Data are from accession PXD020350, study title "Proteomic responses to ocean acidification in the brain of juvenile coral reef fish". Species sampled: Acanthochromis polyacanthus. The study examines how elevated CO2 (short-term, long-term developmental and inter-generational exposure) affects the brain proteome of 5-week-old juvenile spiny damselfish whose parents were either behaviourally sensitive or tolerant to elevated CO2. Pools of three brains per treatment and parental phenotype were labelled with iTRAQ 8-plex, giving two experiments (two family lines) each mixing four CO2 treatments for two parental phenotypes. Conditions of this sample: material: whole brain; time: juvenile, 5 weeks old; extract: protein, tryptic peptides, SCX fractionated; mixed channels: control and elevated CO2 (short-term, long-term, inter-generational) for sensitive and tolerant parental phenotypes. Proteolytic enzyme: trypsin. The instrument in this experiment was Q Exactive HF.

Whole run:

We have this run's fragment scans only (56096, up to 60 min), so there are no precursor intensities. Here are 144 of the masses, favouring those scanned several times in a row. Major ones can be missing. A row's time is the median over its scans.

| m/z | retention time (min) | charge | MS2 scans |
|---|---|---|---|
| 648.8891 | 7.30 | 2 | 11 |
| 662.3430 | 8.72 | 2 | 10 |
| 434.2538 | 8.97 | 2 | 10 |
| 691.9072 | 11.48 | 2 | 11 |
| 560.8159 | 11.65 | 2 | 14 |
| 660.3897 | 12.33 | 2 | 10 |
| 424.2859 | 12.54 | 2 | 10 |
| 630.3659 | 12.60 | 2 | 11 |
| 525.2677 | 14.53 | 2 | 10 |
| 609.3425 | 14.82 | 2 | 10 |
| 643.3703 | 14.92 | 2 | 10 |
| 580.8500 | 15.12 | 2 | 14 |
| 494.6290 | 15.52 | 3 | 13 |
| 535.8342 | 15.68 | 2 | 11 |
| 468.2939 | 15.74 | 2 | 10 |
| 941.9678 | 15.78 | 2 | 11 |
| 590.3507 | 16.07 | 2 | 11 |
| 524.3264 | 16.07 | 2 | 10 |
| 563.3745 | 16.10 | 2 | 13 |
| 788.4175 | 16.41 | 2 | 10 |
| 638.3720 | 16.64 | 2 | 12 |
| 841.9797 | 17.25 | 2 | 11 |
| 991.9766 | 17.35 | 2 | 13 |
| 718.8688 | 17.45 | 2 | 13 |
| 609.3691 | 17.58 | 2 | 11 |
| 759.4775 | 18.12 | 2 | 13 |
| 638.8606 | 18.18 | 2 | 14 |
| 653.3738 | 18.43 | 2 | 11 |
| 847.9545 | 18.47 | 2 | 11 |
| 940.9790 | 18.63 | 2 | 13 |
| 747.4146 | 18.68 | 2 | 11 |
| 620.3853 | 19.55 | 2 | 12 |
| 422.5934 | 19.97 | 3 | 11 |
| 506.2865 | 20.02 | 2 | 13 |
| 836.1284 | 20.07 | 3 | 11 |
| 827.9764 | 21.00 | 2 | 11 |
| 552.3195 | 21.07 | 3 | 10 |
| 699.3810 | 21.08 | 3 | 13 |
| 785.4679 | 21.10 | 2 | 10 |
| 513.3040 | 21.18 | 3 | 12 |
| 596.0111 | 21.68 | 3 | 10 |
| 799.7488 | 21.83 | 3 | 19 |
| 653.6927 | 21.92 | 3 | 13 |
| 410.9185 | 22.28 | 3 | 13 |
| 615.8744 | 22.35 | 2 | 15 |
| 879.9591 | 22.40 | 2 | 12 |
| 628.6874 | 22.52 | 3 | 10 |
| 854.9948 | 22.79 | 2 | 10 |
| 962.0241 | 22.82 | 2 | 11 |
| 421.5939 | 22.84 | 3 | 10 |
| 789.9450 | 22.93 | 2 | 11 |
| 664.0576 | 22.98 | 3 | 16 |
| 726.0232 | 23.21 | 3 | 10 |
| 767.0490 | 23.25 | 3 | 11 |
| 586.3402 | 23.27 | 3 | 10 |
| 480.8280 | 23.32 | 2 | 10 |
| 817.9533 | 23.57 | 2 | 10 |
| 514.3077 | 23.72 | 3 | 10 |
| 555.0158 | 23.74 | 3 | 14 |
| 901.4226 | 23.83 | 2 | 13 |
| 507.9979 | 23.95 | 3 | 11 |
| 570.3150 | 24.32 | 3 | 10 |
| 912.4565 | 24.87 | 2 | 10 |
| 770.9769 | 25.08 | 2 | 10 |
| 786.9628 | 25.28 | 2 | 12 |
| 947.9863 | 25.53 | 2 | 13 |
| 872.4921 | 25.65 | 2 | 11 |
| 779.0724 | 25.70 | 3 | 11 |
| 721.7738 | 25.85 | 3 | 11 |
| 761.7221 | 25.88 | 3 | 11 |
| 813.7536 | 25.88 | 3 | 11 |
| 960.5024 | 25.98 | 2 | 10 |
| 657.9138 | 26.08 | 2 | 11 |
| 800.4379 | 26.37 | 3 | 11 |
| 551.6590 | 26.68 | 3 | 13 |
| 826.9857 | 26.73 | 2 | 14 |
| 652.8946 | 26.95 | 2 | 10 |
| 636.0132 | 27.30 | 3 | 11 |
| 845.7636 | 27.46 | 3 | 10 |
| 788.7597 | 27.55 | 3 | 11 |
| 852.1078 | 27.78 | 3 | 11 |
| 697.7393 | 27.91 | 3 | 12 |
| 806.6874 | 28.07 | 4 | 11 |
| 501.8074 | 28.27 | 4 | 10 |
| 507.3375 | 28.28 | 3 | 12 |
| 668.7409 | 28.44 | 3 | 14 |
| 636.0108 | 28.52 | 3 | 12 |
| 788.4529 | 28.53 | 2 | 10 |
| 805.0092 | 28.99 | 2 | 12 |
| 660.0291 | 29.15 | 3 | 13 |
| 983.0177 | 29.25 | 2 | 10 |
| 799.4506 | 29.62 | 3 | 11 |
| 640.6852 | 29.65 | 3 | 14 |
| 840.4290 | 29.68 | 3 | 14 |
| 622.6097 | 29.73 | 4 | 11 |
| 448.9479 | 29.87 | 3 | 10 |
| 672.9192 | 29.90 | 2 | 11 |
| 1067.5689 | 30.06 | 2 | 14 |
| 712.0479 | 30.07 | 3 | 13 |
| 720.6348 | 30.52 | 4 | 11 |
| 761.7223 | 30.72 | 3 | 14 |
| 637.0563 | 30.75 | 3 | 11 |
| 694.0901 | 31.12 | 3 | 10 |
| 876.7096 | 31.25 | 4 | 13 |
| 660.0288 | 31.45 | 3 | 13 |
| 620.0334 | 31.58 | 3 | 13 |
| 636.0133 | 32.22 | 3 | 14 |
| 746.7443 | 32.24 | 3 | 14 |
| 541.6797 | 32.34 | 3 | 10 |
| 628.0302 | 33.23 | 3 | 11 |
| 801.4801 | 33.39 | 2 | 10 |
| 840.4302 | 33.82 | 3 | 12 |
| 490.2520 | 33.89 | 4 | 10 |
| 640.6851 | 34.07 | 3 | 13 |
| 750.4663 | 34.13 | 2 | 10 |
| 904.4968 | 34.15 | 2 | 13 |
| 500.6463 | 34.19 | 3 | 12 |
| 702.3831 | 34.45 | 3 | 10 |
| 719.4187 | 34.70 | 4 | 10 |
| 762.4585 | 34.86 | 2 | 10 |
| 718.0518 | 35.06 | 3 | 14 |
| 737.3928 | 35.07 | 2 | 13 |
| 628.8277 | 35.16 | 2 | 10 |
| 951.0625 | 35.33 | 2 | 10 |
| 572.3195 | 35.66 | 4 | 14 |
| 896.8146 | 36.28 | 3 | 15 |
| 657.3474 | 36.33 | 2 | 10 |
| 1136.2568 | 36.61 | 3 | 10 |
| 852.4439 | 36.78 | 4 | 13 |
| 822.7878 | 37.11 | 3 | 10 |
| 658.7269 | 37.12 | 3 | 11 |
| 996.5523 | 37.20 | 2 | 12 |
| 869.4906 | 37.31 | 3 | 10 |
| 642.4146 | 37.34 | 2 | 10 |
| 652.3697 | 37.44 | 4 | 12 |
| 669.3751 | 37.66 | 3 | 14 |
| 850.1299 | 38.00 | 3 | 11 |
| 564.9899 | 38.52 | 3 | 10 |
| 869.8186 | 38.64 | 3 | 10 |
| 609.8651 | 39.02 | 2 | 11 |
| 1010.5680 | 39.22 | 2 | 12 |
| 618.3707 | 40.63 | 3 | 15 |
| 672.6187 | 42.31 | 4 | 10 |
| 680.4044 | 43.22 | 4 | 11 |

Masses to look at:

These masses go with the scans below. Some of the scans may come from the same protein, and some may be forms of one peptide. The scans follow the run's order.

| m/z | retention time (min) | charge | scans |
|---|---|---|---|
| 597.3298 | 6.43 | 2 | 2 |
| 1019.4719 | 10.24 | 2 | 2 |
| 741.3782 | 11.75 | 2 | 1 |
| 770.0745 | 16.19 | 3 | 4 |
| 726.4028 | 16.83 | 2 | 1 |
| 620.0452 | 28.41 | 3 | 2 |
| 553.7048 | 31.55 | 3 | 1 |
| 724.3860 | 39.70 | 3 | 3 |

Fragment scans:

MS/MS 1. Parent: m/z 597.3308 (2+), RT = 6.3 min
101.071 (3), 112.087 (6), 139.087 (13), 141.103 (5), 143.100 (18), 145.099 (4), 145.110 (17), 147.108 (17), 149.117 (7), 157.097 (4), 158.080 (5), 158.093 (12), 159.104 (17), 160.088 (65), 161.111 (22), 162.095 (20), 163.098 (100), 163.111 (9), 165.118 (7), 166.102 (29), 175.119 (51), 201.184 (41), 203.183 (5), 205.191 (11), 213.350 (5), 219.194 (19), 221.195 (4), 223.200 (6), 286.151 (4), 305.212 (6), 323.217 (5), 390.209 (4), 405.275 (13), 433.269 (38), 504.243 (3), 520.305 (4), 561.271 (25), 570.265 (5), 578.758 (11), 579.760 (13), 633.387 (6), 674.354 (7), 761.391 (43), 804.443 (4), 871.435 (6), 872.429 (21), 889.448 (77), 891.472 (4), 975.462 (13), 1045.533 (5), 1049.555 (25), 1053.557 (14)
Peak labels: 101.071: imm(Q); 112.087: imm(R-NH3); 158.093: y1-NH3; 175.119: y1; 286.151: y2-NH3; 305.212: intact tag; 390.209: y3; 405.275: a1; 433.269: b1; 504.243: y4; 520.305: b2; 561.271: y5; 633.387: b3; 674.354: y6; 761.391: y7; 804.443: b5; 891.472: b6
Proposed peptide: [+304.2054]-QSLGNSQR, probability 99%
From: Family with sequence similarity 91 member A1 (A0A3Q1GGF2)

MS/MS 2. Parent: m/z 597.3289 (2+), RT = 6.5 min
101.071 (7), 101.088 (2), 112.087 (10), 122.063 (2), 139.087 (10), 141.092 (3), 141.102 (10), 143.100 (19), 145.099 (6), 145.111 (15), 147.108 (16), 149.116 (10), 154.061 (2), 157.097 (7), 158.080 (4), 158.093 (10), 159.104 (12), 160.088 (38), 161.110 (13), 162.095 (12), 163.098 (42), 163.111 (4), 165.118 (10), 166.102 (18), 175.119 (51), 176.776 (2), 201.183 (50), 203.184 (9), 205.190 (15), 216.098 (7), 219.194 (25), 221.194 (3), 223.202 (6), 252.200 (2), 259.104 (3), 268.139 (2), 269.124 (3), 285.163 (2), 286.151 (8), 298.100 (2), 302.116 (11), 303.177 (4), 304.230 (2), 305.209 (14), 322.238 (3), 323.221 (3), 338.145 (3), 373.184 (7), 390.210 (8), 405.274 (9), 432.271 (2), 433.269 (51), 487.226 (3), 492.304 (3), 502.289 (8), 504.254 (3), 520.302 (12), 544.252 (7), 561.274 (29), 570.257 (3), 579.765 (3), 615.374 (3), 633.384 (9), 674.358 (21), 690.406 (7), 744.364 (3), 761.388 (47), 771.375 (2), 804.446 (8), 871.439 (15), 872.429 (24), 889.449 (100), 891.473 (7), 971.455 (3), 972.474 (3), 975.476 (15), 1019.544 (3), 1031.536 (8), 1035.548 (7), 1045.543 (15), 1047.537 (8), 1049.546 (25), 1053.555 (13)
Same precursor as scan 1 and at about the same time. Recurring here: scan 1's b5, b6, y1, y3, y4, y5, y6 and y7.
Peak labels: 101.071: imm(Q); 112.087: imm(R-NH3); 158.093: y1-NH3; 175.119: y1; 259.104: int GNS; 286.151: y2-NH3; 303.177: y2; 305.209: intact tag; 373.184: y3-NH3; 390.210: y3; 405.274: a1; 433.269: b1; 487.226: y4-NH3; 492.304: a2; 502.289: b2-H2O; 504.254: y4; 520.302: b2; 544.252: y5-NH3; 561.274: y5; 615.374: b3-H2O; 633.384: b3; 674.358: y6; 690.406: b4; 744.364: y7-NH3; 761.388: y7; 804.446: b5; 891.473: b6; 1019.544: b7
Proposed peptide: [+304.2054]-QSLGNSQR, probability 99%
From: Family with sequence similarity 91 member A1 (A0A3Q1GGF2)

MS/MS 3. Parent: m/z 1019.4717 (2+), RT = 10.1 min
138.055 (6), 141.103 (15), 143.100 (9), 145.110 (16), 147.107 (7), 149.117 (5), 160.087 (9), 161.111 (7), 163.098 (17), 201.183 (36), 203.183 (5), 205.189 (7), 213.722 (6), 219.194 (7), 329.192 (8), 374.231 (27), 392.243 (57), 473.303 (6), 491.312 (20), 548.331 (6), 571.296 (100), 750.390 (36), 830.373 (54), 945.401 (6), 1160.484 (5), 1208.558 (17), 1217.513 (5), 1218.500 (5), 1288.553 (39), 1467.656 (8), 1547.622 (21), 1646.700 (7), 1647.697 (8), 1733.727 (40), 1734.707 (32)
Peak labels: 329.192: y3; 392.243: b1; 473.303: b2-H2O; 491.312: b2; 548.331: b3; 571.296: y6; 750.390: b5; 830.373: y9; 945.401: y10; 1160.484: y12; 1208.558: b10; 1217.513: y13; 1288.553: y14; 1467.656: b13; 1547.622: y17; 1646.700: y18; 1647.697: y18 13C
Proposed peptide: [+304.2054]-SVGSDAGSQDSGDGNAGPR, probability 99%
From: Dynein, cytoplasmic 1, intermediate chain 2b (A0A3Q1F6V1)

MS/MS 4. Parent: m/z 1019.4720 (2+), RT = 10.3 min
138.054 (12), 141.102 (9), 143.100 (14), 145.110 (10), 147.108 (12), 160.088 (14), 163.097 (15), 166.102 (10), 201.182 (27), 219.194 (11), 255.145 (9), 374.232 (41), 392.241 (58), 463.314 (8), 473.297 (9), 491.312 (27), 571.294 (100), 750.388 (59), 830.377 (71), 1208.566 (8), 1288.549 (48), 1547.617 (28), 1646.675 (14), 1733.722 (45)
Same precursor as scan 3 and at about the same time. Shared peaks include scan 3's b2, b5, b10, y6, y9, y14, y17 and y18.
Peak labels: 255.145: y2-NH3; 392.241: b1; 463.314: a2; 473.297: b2-H2O; 491.312: b2; 571.294: y6; 750.388: b5; 830.377: y9; 1208.566: b10; 1288.549: y14; 1547.617: y17; 1646.675: y18
Proposed peptide: [+304.2054]-SVGSDAGSQDSGDGNAGPR, probability 90%
From: Dynein, cytoplasmic 1, intermediate chain 2b (A0A3Q1F6V1)

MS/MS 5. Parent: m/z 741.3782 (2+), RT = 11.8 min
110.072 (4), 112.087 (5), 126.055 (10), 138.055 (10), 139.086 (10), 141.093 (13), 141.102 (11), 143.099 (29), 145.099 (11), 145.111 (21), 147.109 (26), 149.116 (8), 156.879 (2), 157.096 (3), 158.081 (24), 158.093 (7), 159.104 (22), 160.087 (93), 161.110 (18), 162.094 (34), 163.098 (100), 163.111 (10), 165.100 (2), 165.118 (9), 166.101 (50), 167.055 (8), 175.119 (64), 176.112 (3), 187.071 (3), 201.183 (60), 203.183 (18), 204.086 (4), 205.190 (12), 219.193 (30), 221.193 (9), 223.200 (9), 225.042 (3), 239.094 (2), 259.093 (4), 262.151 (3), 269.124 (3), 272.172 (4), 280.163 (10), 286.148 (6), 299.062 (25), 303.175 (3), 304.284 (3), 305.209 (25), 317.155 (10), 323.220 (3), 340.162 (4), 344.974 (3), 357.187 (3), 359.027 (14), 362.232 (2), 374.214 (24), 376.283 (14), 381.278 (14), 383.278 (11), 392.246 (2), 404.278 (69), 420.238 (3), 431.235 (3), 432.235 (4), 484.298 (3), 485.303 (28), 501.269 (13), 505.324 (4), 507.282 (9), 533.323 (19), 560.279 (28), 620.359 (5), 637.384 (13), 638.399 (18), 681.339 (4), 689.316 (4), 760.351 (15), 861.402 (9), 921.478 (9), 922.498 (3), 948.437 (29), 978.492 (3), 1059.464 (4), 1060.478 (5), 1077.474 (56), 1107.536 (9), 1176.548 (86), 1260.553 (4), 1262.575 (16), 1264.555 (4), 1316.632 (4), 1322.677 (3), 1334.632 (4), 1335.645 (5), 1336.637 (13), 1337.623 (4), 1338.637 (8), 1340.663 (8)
Peak labels: 112.087: imm(R-NH3); 158.093: y1-NH3; 175.119: y1; 286.148: y2-NH3; 303.175: y2; 305.209: intact tag; 357.187: y3-NH3; 374.214: y3; 376.283: a1; 404.278: b1; 505.324: a2; 533.323: b2; 560.279: y5; 620.359: b3; 689.316: y6; 760.351: y7; 861.402: y8; 921.478: b6; 948.437: y9; 978.492: b7; 1059.464: y10-H2O; 1077.474: y10; 1107.536: b8
Proposed peptide: [+304.2054]-VESTAEGEAQR at M+1, probability 99%
From: Family with sequence similarity 91 member A1 (A0A3Q1GGF2)

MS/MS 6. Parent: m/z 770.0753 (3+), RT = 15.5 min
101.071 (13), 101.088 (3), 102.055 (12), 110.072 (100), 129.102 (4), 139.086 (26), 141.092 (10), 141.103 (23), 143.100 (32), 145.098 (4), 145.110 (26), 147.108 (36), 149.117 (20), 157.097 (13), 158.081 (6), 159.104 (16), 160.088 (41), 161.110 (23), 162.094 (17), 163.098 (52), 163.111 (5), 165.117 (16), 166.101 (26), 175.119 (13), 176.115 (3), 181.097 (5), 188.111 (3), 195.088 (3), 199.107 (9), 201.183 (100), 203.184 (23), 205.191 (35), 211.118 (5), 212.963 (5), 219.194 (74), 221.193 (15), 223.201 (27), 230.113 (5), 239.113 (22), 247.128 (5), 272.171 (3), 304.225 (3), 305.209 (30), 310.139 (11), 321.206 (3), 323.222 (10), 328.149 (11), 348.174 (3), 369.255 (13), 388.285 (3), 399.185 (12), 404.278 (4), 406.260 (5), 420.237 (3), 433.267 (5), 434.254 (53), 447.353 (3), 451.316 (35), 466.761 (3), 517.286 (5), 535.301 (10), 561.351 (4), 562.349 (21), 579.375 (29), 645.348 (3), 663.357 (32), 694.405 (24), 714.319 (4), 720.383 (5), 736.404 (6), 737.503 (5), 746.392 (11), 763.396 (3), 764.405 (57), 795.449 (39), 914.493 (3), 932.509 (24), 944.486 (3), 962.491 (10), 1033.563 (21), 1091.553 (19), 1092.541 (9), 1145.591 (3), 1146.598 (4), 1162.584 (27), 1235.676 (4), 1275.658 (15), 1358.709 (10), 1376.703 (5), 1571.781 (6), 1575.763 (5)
Peak labels: 101.071: imm(Q); 102.055: imm(E); 110.072: imm(H); 305.209: intact tag; 310.139: int PTE-H2O; 328.149: int PTE; 399.185: int PTEA; 406.260: a1; 434.254: b1; 451.316: y1; 466.761: y5²⁺; 517.286: y6²⁺; 535.301: b2; 562.349: y2-NH3; 579.375: y2; 645.348: b3-H2O; 663.357: b3; 694.405: y3; 746.392: b4-H2O; 764.405: b4; 795.449: y4; 914.493: y5-H2O; 932.509: y5; 944.486: b6-H2O; 962.491: b6; 1033.563: y6; 1091.553: b7; 1162.584: b8; 1275.658: b9; 1358.709: b10-H2O; 1376.703: b10
Proposed peptide: [+304.2054]-ETQTPTEALTHTDQK[+304.2054], probability 99%
From: Dynein, cytoplasmic 1, intermediate chain 2b (A0A3Q1F6V1)

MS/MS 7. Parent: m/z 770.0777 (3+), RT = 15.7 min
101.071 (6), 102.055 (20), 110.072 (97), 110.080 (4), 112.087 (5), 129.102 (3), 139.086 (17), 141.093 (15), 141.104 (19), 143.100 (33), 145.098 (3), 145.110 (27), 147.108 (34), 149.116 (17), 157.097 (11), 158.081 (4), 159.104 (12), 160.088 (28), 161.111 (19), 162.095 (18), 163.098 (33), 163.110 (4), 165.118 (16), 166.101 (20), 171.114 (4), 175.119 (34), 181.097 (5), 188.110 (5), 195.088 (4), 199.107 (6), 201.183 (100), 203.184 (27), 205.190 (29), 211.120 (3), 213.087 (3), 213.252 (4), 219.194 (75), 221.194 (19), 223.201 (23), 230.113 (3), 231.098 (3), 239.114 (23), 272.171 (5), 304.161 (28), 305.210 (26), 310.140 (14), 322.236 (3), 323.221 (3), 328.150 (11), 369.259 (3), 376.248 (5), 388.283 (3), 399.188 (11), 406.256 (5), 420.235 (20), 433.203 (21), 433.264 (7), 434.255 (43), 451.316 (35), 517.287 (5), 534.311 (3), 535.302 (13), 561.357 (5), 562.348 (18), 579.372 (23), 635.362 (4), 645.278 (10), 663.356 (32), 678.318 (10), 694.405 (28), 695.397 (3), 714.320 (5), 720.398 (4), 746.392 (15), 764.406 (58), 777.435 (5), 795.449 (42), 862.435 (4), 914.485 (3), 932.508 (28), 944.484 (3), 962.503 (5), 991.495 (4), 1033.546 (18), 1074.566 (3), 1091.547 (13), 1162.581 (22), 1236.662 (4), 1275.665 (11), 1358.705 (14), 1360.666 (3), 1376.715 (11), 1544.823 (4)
The same precursor as scan 6 and at about the same time. The peaks in common include that scan's b10, y1, y2, y3, y4, y5, y6 and y6²⁺.
Peak labels: 101.071: imm(Q); 102.055: imm(E); 110.072: imm(H); 305.210: intact tag; 310.140: int PTE-H2O; 328.150: int PTE; 399.188: int PTEA; 406.256: a1; 434.255: b1; 451.316: y1; 517.287: y6²⁺; 535.302: b2; 562.348: y2-NH3; 579.372: y2; 635.362: a3; 663.356: b3; 694.405: y3; 746.392: b4-H2O; 764.406: b4; 777.435: y4-H2O; 795.449: y4; 914.485: y5-H2O; 932.508: y5; 944.484: b6-H2O; 962.503: b6; 1033.546: y6; 1091.547: b7; 1162.581: b8; 1275.665: b9; 1358.705: b10-H2O; 1376.715: b10; 1544.823: y11
Proposed peptide: [+304.2054]-ETQTPTEALTHTDQK[+304.2054], probability 99%
From: Dynein, cytoplasmic 1, intermediate chain 2b (A0A3Q1F6V1)

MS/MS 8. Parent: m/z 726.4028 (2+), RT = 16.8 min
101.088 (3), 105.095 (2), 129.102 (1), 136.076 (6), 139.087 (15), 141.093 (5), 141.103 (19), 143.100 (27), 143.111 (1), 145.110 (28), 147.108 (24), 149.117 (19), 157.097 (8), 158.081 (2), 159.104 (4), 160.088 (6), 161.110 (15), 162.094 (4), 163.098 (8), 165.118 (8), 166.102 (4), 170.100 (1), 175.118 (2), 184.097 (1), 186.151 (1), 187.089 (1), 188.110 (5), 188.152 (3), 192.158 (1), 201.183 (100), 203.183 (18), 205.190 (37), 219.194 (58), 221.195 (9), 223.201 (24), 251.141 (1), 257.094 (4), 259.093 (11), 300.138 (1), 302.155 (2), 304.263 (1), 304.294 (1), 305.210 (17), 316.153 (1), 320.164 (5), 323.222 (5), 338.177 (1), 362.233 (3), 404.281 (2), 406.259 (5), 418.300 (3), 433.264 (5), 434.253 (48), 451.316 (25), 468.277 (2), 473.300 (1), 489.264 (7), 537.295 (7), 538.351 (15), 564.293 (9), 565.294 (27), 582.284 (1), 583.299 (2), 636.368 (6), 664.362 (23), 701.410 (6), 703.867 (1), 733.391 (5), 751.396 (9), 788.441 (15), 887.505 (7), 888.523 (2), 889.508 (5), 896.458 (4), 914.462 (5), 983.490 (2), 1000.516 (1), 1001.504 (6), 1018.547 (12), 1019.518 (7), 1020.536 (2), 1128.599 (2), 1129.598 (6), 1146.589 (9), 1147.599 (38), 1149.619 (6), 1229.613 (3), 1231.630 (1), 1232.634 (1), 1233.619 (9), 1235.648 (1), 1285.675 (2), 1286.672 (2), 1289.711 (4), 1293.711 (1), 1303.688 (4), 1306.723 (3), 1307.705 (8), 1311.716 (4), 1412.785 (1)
Peak labels: 136.076: imm(Y); 305.210: intact tag; 406.259: a1; 434.253: b1; 451.316: y1; 537.295: a2; 538.351: y2; 565.294: b2; 636.368: a3; 664.362: b3; 701.410: y3; 733.391: b4-H2O; 751.396: b4; 788.441: y4; 887.505: y5; 896.458: b5-H2O; 914.462: b5; 983.490: b6-H2O; 1001.504: b6; 1018.547: y6
Proposed peptide: [+304.2054]-EMVSYSK[+304.2054], probability 99%
From: Dynein, cytoplasmic 1, intermediate chain 2b (A0A3Q1F6V1)

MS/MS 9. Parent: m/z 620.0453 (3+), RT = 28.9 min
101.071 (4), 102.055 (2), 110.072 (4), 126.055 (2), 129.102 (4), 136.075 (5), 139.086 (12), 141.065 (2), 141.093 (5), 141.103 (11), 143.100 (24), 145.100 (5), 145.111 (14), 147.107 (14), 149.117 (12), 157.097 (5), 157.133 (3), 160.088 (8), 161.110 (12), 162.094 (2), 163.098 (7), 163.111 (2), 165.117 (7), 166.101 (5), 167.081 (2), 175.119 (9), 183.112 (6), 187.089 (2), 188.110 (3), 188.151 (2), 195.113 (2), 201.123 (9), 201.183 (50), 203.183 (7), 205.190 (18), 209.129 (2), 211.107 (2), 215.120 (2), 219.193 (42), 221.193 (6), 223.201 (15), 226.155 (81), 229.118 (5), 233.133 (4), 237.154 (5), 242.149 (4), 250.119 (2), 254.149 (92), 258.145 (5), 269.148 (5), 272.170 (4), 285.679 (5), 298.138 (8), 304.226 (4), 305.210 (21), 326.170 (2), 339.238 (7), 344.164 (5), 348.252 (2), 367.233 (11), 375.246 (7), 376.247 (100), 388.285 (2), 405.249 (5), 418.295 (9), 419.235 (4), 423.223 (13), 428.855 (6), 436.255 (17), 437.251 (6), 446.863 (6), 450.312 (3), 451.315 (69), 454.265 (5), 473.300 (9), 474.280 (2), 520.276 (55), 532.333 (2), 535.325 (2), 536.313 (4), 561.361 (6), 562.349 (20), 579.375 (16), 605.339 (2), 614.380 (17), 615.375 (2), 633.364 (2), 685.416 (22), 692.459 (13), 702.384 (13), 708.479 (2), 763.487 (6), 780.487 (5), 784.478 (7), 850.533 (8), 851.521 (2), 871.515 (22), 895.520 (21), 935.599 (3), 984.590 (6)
Peak labels: 101.071: imm(Q); 305.210: intact tag; 326.170: int PLD; 348.252: a1; 376.247: b1; 405.249: int PPPL; 423.223: int PPLD; 451.315: y1; 473.300: b2; 520.276: int PPPLD; 561.361: y2-H2O; 562.349: y2-NH3; 579.375: y2; 692.459: y3; 763.487: y4; 780.487: b5; 850.533: y5; 895.520: b6
Proposed peptide: [+304.2054]-APPPLDISALQK[+304.2054], probability 99%
From: Family with sequence similarity 91 member A1 (A0A3Q1GGF2)

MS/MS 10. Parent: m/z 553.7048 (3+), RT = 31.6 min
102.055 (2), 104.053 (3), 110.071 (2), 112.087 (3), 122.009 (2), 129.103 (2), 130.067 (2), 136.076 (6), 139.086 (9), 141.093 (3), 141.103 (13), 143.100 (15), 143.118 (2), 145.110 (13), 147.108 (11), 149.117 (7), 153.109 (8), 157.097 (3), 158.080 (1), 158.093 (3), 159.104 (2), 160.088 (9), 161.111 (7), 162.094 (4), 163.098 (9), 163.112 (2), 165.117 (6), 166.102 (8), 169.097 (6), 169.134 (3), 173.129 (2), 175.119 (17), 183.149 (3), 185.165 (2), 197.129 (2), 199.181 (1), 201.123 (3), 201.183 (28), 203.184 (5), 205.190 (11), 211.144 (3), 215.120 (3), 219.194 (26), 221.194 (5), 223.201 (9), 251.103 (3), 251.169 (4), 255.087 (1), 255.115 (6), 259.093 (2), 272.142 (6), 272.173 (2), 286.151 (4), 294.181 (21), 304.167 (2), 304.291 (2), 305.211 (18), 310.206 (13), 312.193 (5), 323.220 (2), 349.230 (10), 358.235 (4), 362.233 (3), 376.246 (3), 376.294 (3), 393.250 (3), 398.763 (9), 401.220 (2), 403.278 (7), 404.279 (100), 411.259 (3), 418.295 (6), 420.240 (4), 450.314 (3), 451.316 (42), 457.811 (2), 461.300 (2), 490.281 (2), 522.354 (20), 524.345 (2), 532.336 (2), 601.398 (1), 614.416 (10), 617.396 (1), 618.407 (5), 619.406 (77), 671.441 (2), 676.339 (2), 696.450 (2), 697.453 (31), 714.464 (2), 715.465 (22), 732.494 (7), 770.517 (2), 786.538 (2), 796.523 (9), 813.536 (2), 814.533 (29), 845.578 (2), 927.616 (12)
Peak labels: 141.103: int PA-CO; 169.097: int PA; 173.129: int TV-CO; 183.149: int PI-CO; 201.123: int TV; 211.144: int PI; 294.181: int PIT-H2O; 305.211: intact tag; 310.206: y3²⁺; 312.193: int PIT; 358.235: y4-NH3²⁺; 404.279: b1; 411.259: int PITV; 451.316: y1; 522.354: y2; 524.345: int PITVI; 601.398: y3-H2O; 614.416: b3; 619.406: y3; 697.453: b4-H2O; 715.465: b4; 732.494: y4; 786.538: a5; 796.523: b5-H2O; 814.533: b5; 845.578: y5; 927.616: b6
Proposed peptide: [+304.2054]-VPITVIIPAK[+304.2054], probability 99%
From: Tripeptidyl-peptidase 2 (A0A3Q1FZC6)

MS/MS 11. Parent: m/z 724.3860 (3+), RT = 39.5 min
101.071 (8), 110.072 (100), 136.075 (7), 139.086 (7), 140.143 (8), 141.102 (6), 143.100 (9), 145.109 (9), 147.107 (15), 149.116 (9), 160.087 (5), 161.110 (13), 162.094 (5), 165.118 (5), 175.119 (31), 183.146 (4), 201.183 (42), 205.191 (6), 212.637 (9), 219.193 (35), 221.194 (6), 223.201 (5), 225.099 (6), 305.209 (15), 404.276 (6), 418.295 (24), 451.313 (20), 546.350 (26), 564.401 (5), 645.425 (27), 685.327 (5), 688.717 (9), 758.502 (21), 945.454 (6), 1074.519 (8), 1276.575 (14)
Peak labels: 101.071: imm(Q); 110.072: imm(H); 175.119: y1; 225.099: int HS; 305.209: intact tag; 418.295: b1; 546.350: b2; 645.425: b3; 685.327: y5; 758.502: b4; 1074.519: y8; 1276.575: y10
Proposed peptide: [+304.2054]-LQVLHSDEFLSFFER, probability 99%
From: Dynein, cytoplasmic 1, intermediate chain 2b (A0A3Q1F6V1)

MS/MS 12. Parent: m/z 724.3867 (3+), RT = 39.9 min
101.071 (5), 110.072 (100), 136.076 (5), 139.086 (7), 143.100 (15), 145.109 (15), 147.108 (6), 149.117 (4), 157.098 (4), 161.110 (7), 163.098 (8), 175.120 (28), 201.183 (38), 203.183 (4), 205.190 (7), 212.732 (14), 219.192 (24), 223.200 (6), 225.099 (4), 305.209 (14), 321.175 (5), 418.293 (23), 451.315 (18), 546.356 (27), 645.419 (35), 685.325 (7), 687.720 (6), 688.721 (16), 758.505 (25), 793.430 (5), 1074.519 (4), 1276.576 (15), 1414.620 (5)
Same precursor as scan 11 and at about the same time. The peaks in common include scan 11's b1, b2, b3, b4, y1, y5, y8 and y10.
Peak labels: 101.071: imm(Q); 110.072: imm(H); 175.120: y1; 225.099: int HS; 305.209: intact tag; 418.293: b1; 546.356: b2; 645.419: b3; 685.325: y5; 758.505: b4; 1074.519: y8; 1276.576: y10
Proposed peptide: [+304.2054]-LQVLHSDEFLSFFER, probability 99%
From: Dynein, cytoplasmic 1, intermediate chain 2b (A0A3Q1F6V1)

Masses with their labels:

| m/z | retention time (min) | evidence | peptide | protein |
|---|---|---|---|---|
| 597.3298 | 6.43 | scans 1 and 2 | [+304.2054]-QSLGNSQR | Family with sequence similarity 91 member A1 (A0A3Q1GGF2) |
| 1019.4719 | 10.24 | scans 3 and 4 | [+304.2054]-SVGSDAGSQDSGDGNAGPR | Dynein, cytoplasmic 1, intermediate chain 2b (A0A3Q1F6V1) |
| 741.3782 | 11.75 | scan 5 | [+304.2054]-VESTAEGEAQR at M+1 | Family with sequence similarity 91 member A1 (A0A3Q1GGF2) |
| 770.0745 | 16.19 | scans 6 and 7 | [+304.2054]-ETQTPTEALTHTDQK[+304.2054] | Dynein, cytoplasmic 1, intermediate chain 2b (A0A3Q1F6V1) |
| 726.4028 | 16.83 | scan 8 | [+304.2054]-EMVSYSK[+304.2054] | Dynein, cytoplasmic 1, intermediate chain 2b (A0A3Q1F6V1) |
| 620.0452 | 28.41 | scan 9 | [+304.2054]-APPPLDISALQK[+304.2054] | Family with sequence similarity 91 member A1 (A0A3Q1GGF2) |
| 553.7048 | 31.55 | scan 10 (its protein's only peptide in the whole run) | [+304.2054]-VPITVIIPAK[+304.2054] | Tripeptidyl-peptidase 2 (A0A3Q1FZC6) (rests on one peptide) |
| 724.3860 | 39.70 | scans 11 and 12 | [+304.2054]-LQVLHSDEFLSFFER | Dynein, cytoplasmic 1, intermediate chain 2b (A0A3Q1F6V1) |

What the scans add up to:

- Scans 1, 2, 5 and 9: 3 peptides of Family with sequence similarity 91 member A1 (A0A3Q1GGF2). These scans cover residues 24-31, 425-435 and 818-829 of its 833 residues.
- Scans 3, 4, 6, 7, 8, 11 and 12: 4 peptides of Dynein, cytoplasmic 1, intermediate chain 2b (A0A3Q1F6V1). These scans cover residues 90-108, 149-170 and 213-227 of its 633 residues.